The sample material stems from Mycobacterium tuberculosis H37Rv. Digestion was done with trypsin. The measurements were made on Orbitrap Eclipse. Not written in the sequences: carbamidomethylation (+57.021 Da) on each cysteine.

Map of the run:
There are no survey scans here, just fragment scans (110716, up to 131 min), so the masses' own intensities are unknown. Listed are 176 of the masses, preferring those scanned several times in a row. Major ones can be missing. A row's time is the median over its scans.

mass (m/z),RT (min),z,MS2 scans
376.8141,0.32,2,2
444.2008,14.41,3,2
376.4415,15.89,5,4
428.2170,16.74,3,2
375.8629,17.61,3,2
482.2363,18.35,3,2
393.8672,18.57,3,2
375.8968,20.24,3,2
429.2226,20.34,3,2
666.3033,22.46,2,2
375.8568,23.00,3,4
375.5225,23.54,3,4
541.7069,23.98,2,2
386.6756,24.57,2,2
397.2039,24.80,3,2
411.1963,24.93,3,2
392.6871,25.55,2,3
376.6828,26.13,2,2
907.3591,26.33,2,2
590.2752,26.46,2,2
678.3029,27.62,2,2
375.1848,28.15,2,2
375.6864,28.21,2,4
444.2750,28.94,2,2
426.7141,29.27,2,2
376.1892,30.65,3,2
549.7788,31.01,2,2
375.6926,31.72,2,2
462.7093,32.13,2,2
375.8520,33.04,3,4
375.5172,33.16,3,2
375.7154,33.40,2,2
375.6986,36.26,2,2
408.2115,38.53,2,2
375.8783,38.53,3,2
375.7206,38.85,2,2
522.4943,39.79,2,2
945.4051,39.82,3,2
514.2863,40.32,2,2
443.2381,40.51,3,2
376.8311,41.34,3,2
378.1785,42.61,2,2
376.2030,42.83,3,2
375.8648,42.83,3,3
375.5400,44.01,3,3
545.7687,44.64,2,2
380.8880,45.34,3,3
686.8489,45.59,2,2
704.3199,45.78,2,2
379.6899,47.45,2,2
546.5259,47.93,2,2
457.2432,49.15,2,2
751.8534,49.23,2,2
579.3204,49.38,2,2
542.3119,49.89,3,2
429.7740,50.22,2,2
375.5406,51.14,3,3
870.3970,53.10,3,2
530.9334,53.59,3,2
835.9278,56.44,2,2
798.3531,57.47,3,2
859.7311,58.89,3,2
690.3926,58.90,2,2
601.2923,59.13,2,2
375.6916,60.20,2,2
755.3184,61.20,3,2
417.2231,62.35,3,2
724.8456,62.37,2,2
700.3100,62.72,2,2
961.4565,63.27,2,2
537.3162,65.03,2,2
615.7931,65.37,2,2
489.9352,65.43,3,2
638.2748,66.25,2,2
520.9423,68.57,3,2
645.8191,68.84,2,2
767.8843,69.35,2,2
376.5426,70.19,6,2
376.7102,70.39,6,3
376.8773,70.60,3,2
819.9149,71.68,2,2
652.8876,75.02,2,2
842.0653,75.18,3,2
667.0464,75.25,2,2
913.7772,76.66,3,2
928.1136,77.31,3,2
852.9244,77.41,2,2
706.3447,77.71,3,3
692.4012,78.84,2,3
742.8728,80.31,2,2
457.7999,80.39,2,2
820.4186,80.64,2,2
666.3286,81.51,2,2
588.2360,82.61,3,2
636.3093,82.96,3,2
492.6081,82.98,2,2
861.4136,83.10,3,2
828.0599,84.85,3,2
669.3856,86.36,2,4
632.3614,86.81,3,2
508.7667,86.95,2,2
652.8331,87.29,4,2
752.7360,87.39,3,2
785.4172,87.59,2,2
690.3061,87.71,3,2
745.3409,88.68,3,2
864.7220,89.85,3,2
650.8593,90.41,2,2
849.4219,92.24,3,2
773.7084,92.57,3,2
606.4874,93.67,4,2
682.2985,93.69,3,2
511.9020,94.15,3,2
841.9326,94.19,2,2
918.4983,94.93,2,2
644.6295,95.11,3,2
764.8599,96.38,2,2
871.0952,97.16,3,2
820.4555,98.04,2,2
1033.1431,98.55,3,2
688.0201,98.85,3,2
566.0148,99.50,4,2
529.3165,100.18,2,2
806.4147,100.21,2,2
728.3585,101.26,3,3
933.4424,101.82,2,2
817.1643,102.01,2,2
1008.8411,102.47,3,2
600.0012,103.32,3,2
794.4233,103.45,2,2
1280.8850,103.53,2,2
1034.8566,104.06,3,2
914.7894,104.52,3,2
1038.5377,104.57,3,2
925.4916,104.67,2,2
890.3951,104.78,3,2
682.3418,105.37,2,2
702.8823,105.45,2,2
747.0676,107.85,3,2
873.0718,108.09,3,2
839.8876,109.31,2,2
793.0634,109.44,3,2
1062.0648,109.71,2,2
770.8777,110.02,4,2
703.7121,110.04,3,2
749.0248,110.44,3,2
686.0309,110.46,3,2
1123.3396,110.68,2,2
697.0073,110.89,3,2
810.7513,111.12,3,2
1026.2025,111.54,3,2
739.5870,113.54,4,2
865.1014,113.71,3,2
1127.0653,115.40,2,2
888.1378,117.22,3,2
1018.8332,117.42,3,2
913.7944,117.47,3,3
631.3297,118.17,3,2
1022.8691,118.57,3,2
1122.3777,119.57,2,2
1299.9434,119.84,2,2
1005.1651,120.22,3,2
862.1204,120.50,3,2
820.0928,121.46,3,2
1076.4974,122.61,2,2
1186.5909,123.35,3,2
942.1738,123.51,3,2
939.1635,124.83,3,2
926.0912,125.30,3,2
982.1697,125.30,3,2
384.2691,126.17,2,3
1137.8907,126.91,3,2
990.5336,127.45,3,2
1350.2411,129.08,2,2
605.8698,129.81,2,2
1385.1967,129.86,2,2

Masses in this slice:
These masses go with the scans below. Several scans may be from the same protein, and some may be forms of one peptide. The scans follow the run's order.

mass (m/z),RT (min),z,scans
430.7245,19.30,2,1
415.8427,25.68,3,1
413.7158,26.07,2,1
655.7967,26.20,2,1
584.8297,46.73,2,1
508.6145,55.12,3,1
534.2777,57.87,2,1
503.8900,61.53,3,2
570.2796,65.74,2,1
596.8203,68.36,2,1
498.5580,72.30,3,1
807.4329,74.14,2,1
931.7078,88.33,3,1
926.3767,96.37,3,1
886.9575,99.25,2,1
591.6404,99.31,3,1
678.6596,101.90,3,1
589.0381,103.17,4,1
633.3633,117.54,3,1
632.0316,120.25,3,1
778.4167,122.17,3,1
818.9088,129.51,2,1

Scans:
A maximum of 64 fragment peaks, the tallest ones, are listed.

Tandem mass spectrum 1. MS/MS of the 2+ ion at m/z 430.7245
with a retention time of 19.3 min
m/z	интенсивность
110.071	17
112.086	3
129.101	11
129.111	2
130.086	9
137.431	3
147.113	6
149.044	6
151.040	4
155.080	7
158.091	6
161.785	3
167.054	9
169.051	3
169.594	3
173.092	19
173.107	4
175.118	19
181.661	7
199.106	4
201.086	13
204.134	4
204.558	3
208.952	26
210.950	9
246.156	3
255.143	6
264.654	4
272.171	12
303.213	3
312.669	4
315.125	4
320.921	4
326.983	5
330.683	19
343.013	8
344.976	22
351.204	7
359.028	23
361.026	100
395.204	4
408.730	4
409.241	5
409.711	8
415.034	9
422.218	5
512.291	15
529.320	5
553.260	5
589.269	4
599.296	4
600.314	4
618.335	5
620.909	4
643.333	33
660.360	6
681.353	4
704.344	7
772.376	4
Marked peaks: y1 175.12, y2 272.17, y4 529.32, y5 660.36, y5^2 330.68, y6^2 395.20, b2 201.09, b5 589.27, y1-NH3 158.09, y2-NH3 255.14, y4-NH3 512.29, y5-NH3 643.33, y6-NH3 772.38, a2 173.09, immonium R-NH3 112.09
ID: AEMTRPR
Confidence in the match: very strong
From: Cell division protein SepF (sepF, P9WGJ5)

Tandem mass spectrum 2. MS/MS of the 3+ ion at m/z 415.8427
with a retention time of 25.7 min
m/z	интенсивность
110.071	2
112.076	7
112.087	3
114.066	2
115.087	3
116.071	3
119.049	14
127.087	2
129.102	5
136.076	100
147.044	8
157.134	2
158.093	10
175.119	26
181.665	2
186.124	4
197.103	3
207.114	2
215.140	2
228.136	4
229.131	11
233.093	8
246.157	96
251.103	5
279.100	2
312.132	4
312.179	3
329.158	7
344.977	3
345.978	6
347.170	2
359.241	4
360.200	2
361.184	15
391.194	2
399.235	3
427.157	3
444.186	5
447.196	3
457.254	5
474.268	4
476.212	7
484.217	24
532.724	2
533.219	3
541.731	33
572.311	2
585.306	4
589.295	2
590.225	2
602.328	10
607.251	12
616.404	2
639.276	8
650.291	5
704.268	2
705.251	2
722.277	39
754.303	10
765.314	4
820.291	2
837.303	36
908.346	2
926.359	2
Marked peaks: y1 175.12, y2 246.16, y3 361.18, y4 476.21, y5 639.28, y6 754.30, y8^2 484.22, y9^2 541.73, b2 279.10, b5 607.25, y1-NH3 158.09, y2-NH3 229.13, y7-NH3^2 447.20, y9-H2O^2 532.72, y9-NH3^2 533.22, b5-NH3 590.23, a2 251.10, int DGR 329.16, int DGRD 444.19, immonium R-NH3 112.09, immonium Y 136.08
ID: YDGRDYDDAR
Confidence in the match: very strong
From: Cell division protein SepF (sepF, P9WGJ5)

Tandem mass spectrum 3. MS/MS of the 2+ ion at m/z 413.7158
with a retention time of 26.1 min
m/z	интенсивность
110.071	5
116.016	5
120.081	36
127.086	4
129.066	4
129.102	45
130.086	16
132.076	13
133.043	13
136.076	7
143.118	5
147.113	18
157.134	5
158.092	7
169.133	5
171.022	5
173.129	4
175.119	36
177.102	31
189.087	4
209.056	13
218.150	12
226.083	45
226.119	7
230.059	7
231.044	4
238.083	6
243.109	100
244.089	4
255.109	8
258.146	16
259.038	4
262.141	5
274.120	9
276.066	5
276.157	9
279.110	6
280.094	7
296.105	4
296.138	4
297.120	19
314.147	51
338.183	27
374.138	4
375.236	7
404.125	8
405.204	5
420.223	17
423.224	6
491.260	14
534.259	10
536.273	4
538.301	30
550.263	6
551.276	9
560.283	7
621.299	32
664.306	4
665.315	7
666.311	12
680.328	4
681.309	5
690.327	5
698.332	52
Marked peaks: y1 175.12, y2 338.18, y5^2 314.15, y6 698.33, y1-NH3 158.09, y6-H2O 680.33, y6-NH3 681.31, precursor-NH3^2 405.20, int AAM 274.12, immonium Y 136.08
ID: KAAMSYR
Confidence in the match: strong
From: Conserved membrane protein of uncharacterized function (ERS027661_00818, A0A654ZRP6)

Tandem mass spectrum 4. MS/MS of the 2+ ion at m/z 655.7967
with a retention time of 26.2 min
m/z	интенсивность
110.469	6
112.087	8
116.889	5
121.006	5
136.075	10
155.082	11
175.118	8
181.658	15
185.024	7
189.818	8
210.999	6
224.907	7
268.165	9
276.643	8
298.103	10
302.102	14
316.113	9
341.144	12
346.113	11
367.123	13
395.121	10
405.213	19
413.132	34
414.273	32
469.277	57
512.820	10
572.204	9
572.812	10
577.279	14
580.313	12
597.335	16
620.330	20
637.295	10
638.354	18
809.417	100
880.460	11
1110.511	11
Marked peaks: y4 469.28, y5 597.34, y7 809.42, y7^2 405.21, y8 880.46, y10 1110.51, b3 316.11, y5-NH3 580.31, b3-H2O 298.10, b4-H2O 413.13, int ADD 302.10, int PDQ 341.14
ID: EADDAPDQPPQK
Confidence in the match: very strong
From: Mycocerosic acid synthase-like polyketide synthase (pks5, O53901)

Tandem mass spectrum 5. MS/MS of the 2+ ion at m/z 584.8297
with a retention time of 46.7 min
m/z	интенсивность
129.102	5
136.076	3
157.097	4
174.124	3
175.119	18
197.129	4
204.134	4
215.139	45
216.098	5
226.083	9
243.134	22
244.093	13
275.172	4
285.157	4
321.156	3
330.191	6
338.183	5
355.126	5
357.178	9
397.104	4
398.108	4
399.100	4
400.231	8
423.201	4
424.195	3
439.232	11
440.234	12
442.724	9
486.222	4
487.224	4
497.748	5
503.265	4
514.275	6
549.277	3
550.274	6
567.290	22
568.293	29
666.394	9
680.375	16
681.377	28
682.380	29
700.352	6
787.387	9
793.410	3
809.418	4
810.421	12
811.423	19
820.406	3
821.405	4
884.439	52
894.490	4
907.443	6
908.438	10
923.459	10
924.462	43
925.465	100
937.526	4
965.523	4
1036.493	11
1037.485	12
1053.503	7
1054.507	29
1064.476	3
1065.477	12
Marked peaks: y2 204.13, y3 275.17, y5 503.27, b6 666.39, b8 894.49, b9 965.52, y1-H2O 129.10, b8-NH3^2 439.23, a9 937.53
ID: ARPVLEPMAGK
Confidence in the match: strong
From: Probable 3-hydroxyisobutyrate dehydrogenase (mmsB, P9WNY5)

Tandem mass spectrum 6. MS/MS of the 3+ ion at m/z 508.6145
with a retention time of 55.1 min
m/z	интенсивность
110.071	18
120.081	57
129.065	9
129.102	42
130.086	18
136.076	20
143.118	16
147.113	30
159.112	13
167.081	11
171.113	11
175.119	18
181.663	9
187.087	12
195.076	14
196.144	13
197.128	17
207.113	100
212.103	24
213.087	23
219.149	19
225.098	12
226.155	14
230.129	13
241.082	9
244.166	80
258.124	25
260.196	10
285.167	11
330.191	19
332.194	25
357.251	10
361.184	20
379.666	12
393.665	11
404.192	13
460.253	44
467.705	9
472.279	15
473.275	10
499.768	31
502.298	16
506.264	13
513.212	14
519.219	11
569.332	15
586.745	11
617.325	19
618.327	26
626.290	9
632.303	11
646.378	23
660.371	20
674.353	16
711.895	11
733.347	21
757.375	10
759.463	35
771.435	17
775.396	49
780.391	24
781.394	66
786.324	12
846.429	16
Marked peaks: y1 175.12, y14^2 711.90, b12^2 569.33
ID: TGGNTVRPLLAGPDR
Confidence in the match: weak
From: Shikimate kinase (aroK, P9WPY3), if the peptide is right
Apparently also in the isolation window: SFYDAVGGAK, charge 2, m/z 507.75; its peaks: y1 147.11, y4 332.19, y6 502.30, y7 617.33, y8 780.39

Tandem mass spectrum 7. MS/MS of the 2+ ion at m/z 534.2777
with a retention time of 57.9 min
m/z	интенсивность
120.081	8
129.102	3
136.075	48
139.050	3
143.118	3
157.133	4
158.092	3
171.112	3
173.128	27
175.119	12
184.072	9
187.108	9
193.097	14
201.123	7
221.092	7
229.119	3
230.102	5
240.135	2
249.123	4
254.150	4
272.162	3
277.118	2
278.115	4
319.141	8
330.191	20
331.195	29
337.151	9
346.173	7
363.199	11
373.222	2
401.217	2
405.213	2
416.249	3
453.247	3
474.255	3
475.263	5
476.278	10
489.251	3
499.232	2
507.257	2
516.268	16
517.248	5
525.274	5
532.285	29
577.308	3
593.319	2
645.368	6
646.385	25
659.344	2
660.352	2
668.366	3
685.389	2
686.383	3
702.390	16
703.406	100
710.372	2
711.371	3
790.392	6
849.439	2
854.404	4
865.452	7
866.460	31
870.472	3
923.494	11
Marked peaks: y1 175.12, y3 363.20, y4 476.28, y6 646.39, y7 703.41, y8 866.46, y9 923.49, y1-NH3 158.09, y3-NH3 346.17, y5-NH3 516.27, y7-H2O 685.39, y7-NH3 686.38, y8-NH3 849.44, y9-H2O^2 453.25, b3-H2O 184.07, b6-H2O 517.25, precursor-H2O^2 525.27, int GL-CO 143.12, int GL 171.11, int LS-CO 173.13, int GY-CO 193.10, int LS 201.12, int GY 221.09, int GYG 278.12, immonium Y 136.08
ID: GSGYGLGLSTR
Confidence in the match: very strong
From: ESX-5 secretion system ATPase EccB5 (eccB5, P9WNQ9)

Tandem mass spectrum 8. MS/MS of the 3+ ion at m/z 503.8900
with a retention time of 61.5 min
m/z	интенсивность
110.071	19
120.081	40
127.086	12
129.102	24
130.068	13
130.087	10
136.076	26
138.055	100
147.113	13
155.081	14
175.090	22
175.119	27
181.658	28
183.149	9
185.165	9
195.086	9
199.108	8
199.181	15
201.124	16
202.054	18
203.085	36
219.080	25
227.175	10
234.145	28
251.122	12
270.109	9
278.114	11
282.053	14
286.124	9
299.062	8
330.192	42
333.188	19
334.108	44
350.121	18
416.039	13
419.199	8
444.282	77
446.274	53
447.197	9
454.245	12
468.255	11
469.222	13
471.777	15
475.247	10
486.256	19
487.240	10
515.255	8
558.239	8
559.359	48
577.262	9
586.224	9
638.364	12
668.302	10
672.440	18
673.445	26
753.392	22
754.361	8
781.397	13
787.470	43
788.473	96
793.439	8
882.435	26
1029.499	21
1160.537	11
Marked peaks: y1 147.11, y2 234.15, y4 444.28, y6 638.36, y7 753.39, y8 882.44, y9 1029.50, y9^2 515.26, y10 1160.54, b2 203.09, b3 350.12, y1-H2O 129.10, y1-NH3 130.09, b3-CH4SO 286.12, a2 175.09, immonium H 110.07, immonium F 120.08
ID: MAM[Oxidation]MFEDGHPLSK
Confidence in the match: weak
Competing matches: M[Oxidation]AMMFEDGHPLSK - weak
The peaks do not settle the modification site.
From: Cell division protein SepF (sepF, P9WGJ5)
Apparently also in the isolation window: AM[Oxidation]DLILTGR, charge 2, m/z 503.27; its peaks: y1 175.12, b2 219.08, y3 333.19, b3 334.11, y4 446.27, y5 559.36, y6 672.44, y7 787.47

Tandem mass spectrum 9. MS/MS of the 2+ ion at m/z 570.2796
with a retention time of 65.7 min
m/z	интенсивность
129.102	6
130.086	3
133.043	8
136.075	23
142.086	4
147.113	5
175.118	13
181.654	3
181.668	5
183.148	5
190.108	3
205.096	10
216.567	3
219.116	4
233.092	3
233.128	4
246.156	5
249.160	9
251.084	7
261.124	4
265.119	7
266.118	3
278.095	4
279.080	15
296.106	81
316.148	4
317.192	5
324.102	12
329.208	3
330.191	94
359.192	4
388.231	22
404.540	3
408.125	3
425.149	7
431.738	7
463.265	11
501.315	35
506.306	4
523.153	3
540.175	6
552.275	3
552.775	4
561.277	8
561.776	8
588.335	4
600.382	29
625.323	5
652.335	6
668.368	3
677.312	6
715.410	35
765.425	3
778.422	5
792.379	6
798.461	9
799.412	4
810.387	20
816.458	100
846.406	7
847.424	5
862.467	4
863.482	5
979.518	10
Marked peaks: y1 175.12, y2 246.16, y3 317.19, y4 388.23, y5 501.32, y6 600.38, y7 715.41, y8 816.46, y9 979.52, b2 324.10, b3 425.15, b4 540.18, a1 133.04, a2 296.11, precursor-H2O^2 561.28, int YT 265.12, int TDV 316.15, immonium Y 136.08, precursor-H2O^2 isotope 561.78
ID: CYTDVLAAAR
Confidence in the match: very strong
From: Probable 3-hydroxyisobutyrate dehydrogenase (mmsB, P9WNY5)

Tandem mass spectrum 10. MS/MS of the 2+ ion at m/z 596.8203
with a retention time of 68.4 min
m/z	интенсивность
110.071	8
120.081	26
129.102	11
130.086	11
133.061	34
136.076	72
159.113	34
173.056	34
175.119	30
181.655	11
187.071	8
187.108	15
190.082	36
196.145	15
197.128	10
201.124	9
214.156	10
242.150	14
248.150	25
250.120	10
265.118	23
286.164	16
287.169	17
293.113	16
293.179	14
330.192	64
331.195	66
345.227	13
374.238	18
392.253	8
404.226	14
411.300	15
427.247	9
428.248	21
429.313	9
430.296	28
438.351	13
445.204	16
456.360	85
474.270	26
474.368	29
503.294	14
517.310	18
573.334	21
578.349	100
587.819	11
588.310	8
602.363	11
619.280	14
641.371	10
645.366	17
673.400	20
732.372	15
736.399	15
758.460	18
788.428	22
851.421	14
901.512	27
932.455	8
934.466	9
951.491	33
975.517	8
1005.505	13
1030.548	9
Marked peaks: y1 175.12, y4 503.29, y5 602.36, y6 673.40, y7 788.43, y8 951.49, b2 242.15, y8-NH3 934.47, a2 214.16, precursor-H2O^2 587.82, precursor-NH3^2 588.31, immonium Y 136.08
ID: QLYDAVLQSR
Confidence in the match: strong
Competing matches: VAAYDLGAAVSR - very weak
The evidence is split between these peptides.
From: Ribosomal RNA small subunit methyltransferase I (rsmI, P9WGW7)

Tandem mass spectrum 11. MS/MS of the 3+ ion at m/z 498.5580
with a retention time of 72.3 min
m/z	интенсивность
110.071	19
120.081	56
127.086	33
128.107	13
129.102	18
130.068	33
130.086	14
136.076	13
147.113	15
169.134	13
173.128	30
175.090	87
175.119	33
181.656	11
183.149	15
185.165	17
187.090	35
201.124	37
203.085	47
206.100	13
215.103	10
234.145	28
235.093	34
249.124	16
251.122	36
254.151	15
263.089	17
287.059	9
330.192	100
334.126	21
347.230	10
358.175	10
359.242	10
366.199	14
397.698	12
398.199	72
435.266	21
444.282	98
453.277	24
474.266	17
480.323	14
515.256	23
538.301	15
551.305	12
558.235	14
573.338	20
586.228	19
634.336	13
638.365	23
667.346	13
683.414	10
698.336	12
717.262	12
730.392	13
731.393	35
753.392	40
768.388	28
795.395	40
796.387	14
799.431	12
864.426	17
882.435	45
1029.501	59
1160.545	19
Marked peaks: y1 147.11, y2 234.15, y3 347.23, y4 444.28, y6 638.37, y7 753.39, y8 882.44, y9 1029.50, y9^2 515.26, y10 1160.55, b2 203.09, b3 334.13, y1-H2O 129.10, y1-NH3 130.09, y8-H2O 864.43, a2 175.09, immonium H 110.07, immonium F 120.08
ID: MAMMFEDGHPLSK
Confidence in the match: very strong
From: Cell division protein SepF (sepF, P9WGJ5)

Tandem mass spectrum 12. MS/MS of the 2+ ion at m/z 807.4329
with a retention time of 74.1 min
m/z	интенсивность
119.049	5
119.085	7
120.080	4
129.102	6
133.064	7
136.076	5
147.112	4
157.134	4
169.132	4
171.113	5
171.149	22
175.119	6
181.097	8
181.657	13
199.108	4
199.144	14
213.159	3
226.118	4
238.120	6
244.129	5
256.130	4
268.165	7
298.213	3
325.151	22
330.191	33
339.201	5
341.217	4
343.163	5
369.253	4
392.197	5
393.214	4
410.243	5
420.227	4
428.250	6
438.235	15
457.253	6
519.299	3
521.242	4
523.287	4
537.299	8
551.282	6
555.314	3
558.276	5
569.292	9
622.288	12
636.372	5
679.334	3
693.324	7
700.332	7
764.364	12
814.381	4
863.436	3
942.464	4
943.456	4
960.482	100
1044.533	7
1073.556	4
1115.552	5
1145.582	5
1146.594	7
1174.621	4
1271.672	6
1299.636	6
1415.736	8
Marked peaks: y1 147.11, y3 392.20, y4 521.24, y5 622.29, y6 693.32, y7 764.36, y8 863.44, y9 960.48, y10 1073.56, y11 1174.62, y12 1271.67, y14 1415.74, b2 199.14, y1-H2O 129.10, y2-NH3 244.13, y9-H2O 942.46, y9-NH3 943.46, b3-H2O 268.17, b6-H2O 523.29, b7-H2O 636.37, a2 171.15, int VA 171.11, int PT-H2O 181.10, int PT 199.11, int GPT-H2O 238.12, int GPT 256.13, int PVAA 339.20, int SGPT 343.16, int PVAATE 569.29
ID: VVSGPTIPVAATEMNK
Confidence in the match: very strong
From: ESX-5 secretion system ATPase EccB5 (eccB5, P9WNQ9)

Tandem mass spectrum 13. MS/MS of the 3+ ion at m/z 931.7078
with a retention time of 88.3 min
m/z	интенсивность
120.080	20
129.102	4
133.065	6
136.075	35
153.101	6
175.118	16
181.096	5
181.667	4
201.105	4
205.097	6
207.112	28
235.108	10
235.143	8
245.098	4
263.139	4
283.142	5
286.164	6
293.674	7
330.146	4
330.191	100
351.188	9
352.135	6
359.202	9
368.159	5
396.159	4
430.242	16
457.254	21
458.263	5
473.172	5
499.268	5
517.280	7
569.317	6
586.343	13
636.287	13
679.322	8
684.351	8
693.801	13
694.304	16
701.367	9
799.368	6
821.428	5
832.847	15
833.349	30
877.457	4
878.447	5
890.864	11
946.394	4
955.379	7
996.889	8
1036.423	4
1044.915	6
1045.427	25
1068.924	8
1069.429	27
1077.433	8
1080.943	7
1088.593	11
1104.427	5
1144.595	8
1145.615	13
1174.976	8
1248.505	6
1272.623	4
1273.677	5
Marked peaks: y1 175.12, y3 359.20, y4 430.24, y5 586.34, y5^2 293.67, y6 701.37, y6^2 351.19, y10^2 636.29, y11^2 693.80, y13^2 832.85, y17^2 1068.92, y18^2 1104.43, b2 235.11, y5-NH3 569.32, y6-NH3 684.35, y7-NH3 799.37, a2 207.11, int FGM[Oxidation] 352.14, int YFG 368.16, int PMED 473.17, immonium F 120.08, immonium Y 136.08, y11^2 isotope 694.30, y13^2 isotope 833.35
ID: AYFGM[Oxidation]APMEDYDDEYYDDRAPSR
Confidence in the match: strong
From: Cell division protein SepF (sepF, P9WGJ5)

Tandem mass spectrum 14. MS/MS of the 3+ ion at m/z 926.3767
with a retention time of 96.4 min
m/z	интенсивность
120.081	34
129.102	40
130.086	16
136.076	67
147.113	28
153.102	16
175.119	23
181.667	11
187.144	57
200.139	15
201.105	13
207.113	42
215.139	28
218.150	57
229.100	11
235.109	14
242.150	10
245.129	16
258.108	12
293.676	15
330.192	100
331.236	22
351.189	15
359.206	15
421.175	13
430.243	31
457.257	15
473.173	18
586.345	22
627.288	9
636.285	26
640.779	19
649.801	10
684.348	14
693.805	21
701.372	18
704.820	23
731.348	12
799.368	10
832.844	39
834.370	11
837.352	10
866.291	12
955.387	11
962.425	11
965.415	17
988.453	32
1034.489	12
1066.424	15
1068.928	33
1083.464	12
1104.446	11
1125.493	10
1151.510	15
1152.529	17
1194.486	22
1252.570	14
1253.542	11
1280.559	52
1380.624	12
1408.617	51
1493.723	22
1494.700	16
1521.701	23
Compared with scan 13, the neutral mass is about 15.99 Da lighter. The peaks in common include scan 13's y5^2, y6, y6^2, y10^2, y11^2, y13^2, y17^2 and y18^2.
Marked peaks: y1 175.12, y3 359.21, y4 430.24, y5 586.35, y5^2 293.68, y6 701.37, y6^2 351.19, y10^2 636.29, y11^2 693.81, y13^2 832.84, y17^2 1068.93, y18^2 1104.45, b2 235.11, y2-NH3 245.13, y6-NH3 684.35, y7-NH3 799.37, y8-NH3 962.43, y9-NH3 1125.49, y10-H2O^2 627.29, a2 207.11, int PMED 473.17, immonium F 120.08, immonium Y 136.08
ID: AYFGMAPMEDYDDEYYDDRAPSR
Confidence in the match: very strong
From: Cell division protein SepF (sepF, P9WGJ5)
Apparently also in the isolation window: TLNDMRQEYEQLIAK, charge 2, m/z 926.47; its peaks: y1 147.11, b2 215.14, y2 218.15, y3 331.24, b8 988.45, b10 1280.56, b11 1408.62, b12 1521.70

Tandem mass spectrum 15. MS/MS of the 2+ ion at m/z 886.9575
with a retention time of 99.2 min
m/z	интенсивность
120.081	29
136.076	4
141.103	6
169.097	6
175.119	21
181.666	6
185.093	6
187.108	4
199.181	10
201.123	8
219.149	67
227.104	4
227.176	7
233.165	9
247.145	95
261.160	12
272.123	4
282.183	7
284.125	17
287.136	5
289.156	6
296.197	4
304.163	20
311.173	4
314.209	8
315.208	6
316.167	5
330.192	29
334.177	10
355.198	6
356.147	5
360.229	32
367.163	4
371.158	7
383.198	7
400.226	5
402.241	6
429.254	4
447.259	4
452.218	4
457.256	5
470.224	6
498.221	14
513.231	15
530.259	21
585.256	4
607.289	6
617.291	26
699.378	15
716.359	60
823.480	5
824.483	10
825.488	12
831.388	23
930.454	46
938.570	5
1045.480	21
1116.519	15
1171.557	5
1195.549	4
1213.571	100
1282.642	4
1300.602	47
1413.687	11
Marked peaks: y1 175.12, y2 304.16, y4 530.26, y5 617.29, y6 716.36, y7 831.39, y8 930.45, y9 1045.48, y10 1116.52, y11 1213.57, y11^2 607.29, y12 1300.60, y13 1413.69, b2 247.15, b3 360.23, y2-NH3 287.14, y4-NH3 513.23, a2 219.15, int PA-CO 141.10, int PA 169.10, int SP 185.09, int VS 187.11, int LL-CO 199.18, int LS 201.12, int PE 227.10, int LL 227.18, int FL-CO 233.17, int FL 261.16, int PAD 284.13, int LLS-H2O 296.20, int LLS 314.21, int PEE 356.15, int SPAD 371.16, int PADVD 498.22, immonium F 120.08
ID: VFLLSPADVDVSPEER
Confidence in the match: very strong
From: Cell division protein SepF (sepF, P9WGJ5)

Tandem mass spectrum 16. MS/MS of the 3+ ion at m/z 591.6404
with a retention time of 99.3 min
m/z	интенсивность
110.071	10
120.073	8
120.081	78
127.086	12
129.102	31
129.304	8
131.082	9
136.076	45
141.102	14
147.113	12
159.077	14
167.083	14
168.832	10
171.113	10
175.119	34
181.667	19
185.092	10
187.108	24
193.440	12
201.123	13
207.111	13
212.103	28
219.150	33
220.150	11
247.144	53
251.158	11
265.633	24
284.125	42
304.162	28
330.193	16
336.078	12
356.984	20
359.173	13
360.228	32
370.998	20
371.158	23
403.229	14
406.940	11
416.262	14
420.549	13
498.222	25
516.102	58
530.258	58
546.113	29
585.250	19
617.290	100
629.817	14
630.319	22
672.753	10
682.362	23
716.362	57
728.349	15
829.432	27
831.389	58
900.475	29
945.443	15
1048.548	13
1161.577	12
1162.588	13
Same neutral mass as scan 15, at another charge and at about the same time. The peaks in common include that scan's b2, b3, y1, y2, y4, y5, y6 and y7.
Marked peaks: y1 175.12, y2 304.16, y4 530.26, y4^2 265.63, y5 617.29, y6 716.36, y7 831.39, b2 247.14, b3 360.23, a2 219.15, int PAD 284.13, int SPAD 371.16, int PADVD 498.22, immonium F 120.08
ID: VFLLSPADVDVSPEER
Confidence in the match: very strong
From: Cell division protein SepF (sepF, P9WGJ5)
Apparently also in the isolation window: KPGETGGTFSAAPNFAFEHAAVR, charge 4, m/z 591.30; its peaks: y4 416.26, y6 682.36, y7 829.43, y8 900.48, y10 1161.58

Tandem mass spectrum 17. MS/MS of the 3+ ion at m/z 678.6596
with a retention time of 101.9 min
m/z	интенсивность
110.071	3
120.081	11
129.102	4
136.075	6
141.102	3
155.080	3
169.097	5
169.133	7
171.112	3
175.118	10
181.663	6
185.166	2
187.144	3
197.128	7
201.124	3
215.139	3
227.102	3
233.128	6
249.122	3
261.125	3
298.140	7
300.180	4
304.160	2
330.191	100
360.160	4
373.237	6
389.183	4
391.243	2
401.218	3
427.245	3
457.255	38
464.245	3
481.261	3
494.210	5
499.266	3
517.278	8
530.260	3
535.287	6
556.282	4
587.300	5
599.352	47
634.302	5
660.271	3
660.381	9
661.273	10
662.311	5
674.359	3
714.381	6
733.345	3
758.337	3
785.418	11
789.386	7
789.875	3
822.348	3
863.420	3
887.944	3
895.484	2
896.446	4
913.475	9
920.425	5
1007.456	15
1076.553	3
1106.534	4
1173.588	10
Marked peaks: y1 175.12, y6 674.36, y7 789.39, y8 920.43, y9 1007.46, y10 1106.53, y13^2 733.35, y14^2 789.88, y16^2 887.94
ID: DGSPVIMDLVSMDNADAKR
Confidence in the match: strong
From: Cell division protein SepF (sepF, P9WGJ5)
Apparently also in the isolation window: LTFGFPAEPYQADPEVVR, charge 3, m/z 679.34; its peaks: b2 215.14, y5 599.35, y6 714.38, y7 785.42, y8 913.48, y10 1173.59

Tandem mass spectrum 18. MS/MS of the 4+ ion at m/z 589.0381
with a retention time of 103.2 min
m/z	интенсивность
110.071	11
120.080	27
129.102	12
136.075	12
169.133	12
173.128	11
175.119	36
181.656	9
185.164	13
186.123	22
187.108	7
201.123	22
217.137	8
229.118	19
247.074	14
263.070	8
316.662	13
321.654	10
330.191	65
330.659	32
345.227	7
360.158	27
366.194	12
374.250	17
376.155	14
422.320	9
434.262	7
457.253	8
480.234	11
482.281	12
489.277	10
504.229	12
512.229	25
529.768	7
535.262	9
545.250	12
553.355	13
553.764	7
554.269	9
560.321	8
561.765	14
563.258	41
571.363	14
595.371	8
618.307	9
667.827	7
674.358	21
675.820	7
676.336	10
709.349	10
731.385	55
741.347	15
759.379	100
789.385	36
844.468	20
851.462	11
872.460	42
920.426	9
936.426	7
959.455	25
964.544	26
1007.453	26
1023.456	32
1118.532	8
Compared with scan 17, this peptide measures about 319.17 Da heavier. Shared peaks include scan 17's y1, y6 and y7.
Marked peaks: y1 175.12, y3 374.25, y4 489.28, y5 560.32, y6 674.36, y7 789.39, y8 936.43, y9 1023.46, y9^2 512.23, y10^2 561.77, y11^2 618.31, y12^2 675.82, y13^2 741.35, b5 563.26, b6^2 330.66, b7 759.38, b8 872.46, b10 1118.53, y9-CH4SO^2 480.23, y10-CH4SO^2 529.77, y18-NH3^2 959.46, b5-H2O 545.25, b6-H2O^2 321.65, a5 535.26, a7 731.39, a8 844.47, int VS 187.11, int DL-CO 201.12, int DL 229.12, int MD 247.07, int M[Oxidation]D 263.07, int IMD 360.16, immonium F 120.08
ID: FRDGSPVIMDLVSM[Oxidation]DNADAKR
Confidence in the match: very strong
From: Cell division protein SepF (sepF, P9WGJ5)

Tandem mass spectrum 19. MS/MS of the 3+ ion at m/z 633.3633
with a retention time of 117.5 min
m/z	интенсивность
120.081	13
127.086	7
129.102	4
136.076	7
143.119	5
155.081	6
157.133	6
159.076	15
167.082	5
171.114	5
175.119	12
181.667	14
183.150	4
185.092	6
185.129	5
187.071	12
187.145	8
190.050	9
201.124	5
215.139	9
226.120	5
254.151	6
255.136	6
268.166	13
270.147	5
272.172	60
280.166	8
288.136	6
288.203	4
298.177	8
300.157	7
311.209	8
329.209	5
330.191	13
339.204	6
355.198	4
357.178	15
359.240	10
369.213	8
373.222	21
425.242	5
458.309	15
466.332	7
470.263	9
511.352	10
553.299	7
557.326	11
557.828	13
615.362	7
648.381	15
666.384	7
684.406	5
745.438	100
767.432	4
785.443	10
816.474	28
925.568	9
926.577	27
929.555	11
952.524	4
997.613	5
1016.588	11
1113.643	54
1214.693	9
Marked peaks: y1 175.12, y2 288.20, y3 359.24, y4 458.31, y5 648.38, y6 745.44, y6^2 373.22, y7 816.47, y8 929.56, y9 1016.59, y10 1113.64, y10^2 557.33, y11 1214.69, b2 187.07, b3 300.16, b4 357.18, b5 470.26, b8 785.44, b6-H2O 553.30, b7-H2O 666.38, b8-H2O 767.43, a2 159.08, int LG-CO 143.12, int AL-CO 157.13, int PS-H2O 167.08, int LG 171.11, int PS 185.09, int AL 185.13, int LT-CO 187.15, int SL 201.12, int LT 215.14, int PSL-H2O 280.17, int PW[Trp->Kynurenin] 288.14, int PSL 298.18, int PSLA 369.21, y10^2 isotope 557.83
ID: DALGLTLTPSLAPW[Trp->Kynurenin]VALR
Confidence in the match: strong
From: ESX-5 secretion system ATPase EccB5 (eccB5, P9WNQ9)

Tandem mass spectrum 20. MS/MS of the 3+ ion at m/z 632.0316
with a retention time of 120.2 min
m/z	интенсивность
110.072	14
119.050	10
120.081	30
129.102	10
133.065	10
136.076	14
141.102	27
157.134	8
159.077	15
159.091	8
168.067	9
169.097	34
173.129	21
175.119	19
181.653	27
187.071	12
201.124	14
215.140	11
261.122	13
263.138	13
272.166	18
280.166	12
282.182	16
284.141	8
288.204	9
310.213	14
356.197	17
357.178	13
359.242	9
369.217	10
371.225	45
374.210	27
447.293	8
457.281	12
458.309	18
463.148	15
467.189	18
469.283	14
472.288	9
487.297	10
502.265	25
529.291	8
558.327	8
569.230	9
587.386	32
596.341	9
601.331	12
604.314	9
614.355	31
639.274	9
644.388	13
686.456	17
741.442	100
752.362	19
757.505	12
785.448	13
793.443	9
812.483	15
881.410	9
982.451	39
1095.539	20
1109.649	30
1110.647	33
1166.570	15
Against scan 19, this peptide measures about 4.00 Da lighter. The peaks in common include that scan's b2, b4, b8, y1, y2, y3 and y4. Shifted by that mass, divided by the ion's charge: that scan's y5 to 644.39, y6 to 741.44, y6^2 to 371.23, y7 to 812.48, y10 to 1109.65.
Marked peaks: y1 175.12, y2 288.20, y3 359.24, y4 458.31, y5 644.39, y6 741.44, y6^2 371.23, y7 812.48, y10 1109.65, b2 187.07, b4 357.18, b8 785.45, a2 159.08, int LAP 282.18, int PSLA 369.22, immonium W 159.09, y10 isotope 1110.65
ID: DALGLTLTPSLAPWVALR
Confidence in the match: very strong
From: ESX-5 secretion system ATPase EccB5 (eccB5, P9WNQ9)

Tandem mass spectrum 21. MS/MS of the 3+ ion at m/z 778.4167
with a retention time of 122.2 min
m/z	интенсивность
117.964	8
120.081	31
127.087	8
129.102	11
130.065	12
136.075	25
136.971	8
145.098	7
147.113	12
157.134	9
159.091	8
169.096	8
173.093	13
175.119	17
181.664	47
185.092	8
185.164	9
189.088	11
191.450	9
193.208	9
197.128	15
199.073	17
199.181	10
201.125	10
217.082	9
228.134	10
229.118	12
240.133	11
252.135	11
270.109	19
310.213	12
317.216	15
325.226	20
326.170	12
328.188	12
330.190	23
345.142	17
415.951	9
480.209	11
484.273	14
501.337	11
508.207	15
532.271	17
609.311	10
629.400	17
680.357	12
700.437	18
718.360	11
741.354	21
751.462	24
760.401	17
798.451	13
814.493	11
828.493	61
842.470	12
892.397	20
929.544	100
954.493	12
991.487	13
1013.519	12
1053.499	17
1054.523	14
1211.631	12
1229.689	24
Marked peaks: y1 147.11, y3 317.22, y5 501.34, y6 629.40, y7 700.44, y9 828.49, y10 929.54, y13 1229.69, b2 217.08, b4 345.14, b5 508.21, b9 892.40, b10 991.49, y1-H2O 129.10, b2-H2O 199.07, b3-H2O 270.11, a2 189.09, a5 480.21, int VDI 328.19, immonium Y 136.08
ID: DTAGYGVDIVLNSVTGAAQLAGLK
Confidence in the match: very strong
From: Mycocerosic acid synthase-like polyketide synthase (pks5, O53901)

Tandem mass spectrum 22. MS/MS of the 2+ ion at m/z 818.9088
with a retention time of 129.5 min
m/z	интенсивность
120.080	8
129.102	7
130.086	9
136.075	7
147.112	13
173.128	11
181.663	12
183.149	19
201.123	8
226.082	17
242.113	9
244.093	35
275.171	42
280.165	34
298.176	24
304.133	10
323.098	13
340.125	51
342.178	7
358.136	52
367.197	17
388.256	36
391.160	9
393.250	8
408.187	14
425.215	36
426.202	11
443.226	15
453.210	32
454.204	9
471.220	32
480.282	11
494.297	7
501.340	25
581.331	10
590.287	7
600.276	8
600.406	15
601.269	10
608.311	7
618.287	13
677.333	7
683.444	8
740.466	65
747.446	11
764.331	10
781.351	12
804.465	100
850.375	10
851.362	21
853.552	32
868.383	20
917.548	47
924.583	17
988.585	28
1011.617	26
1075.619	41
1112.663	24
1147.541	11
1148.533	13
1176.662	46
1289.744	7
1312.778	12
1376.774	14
Marked peaks: nothing assigned
ID: no reliable match

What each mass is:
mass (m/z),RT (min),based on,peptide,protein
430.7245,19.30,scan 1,AEMTRPR,sepF
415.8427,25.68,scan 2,YDGRDYDDAR,sepF
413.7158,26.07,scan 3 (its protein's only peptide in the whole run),KAAMSYR,Conserved membrane protein of uncharacterized function (A0A654ZRP6) (rests on one peptide)
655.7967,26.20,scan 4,EADDAPDQPPQK,pks5
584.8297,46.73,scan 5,ARPVLEPMAGK,mmsB
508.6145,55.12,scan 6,TGGNTVRPLLAGPDR (uncertain),"aroK, if the peptide is right"
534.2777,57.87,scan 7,GSGYGLGLSTR,eccB5
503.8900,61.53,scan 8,MAM[Oxidation]MFEDGHPLSK (site uncertain),sepF
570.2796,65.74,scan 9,CYTDVLAAAR,mmsB
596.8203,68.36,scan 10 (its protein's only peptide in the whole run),QLYDAVLQSR,rsmI (rests on one peptide)
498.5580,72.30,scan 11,MAMMFEDGHPLSK,sepF
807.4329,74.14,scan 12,VVSGPTIPVAATEMNK,eccB5
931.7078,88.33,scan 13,AYFGM[Oxidation]APMEDYDDEYYDDRAPSR,sepF
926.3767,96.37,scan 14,AYFGMAPMEDYDDEYYDDRAPSR,sepF
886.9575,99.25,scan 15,VFLLSPADVDVSPEER,sepF
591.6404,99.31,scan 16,VFLLSPADVDVSPEER,sepF
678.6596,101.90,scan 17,DGSPVIMDLVSMDNADAKR,sepF
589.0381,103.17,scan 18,FRDGSPVIMDLVSM[Oxidation]DNADAKR,sepF
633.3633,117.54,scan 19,DALGLTLTPSLAPW[Trp->Kynurenin]VALR,eccB5
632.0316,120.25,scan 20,DALGLTLTPSLAPWVALR,eccB5
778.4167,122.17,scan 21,DTAGYGVDIVLNSVTGAAQLAGLK,pks5
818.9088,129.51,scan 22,no label,-

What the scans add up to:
- Scans 1, 2, 8, 11, 13, 14, 15, 16, 17 and 18: 7 peptides of Cell division protein SepF (sepF, P9WGJ5). These scans cover residues 9-31, 45-54, 91-97, 117-129, 148-168 and 191-206 of its 218 residues.
- Scans 4 and 21: 2 peptides of Mycocerosic acid synthase-like polyketide synthase (pks5, O53901). These scans cover residues 1023-1034 and 1622-1645 of its 2108 residues.
- Scans 5 and 9: 2 peptides of Probable 3-hydroxyisobutyrate dehydrogenase (mmsB, P9WNY5). These scans cover residues 74-83 and 144-154 of its 294 residues.
- Scans 7, 12, 19 and 20: 3 peptides of ESX-5 secretion system ATPase EccB5 (eccB5, P9WNQ9). These scans cover residues 10-20, 379-394 and 456-473 of its 506 residues.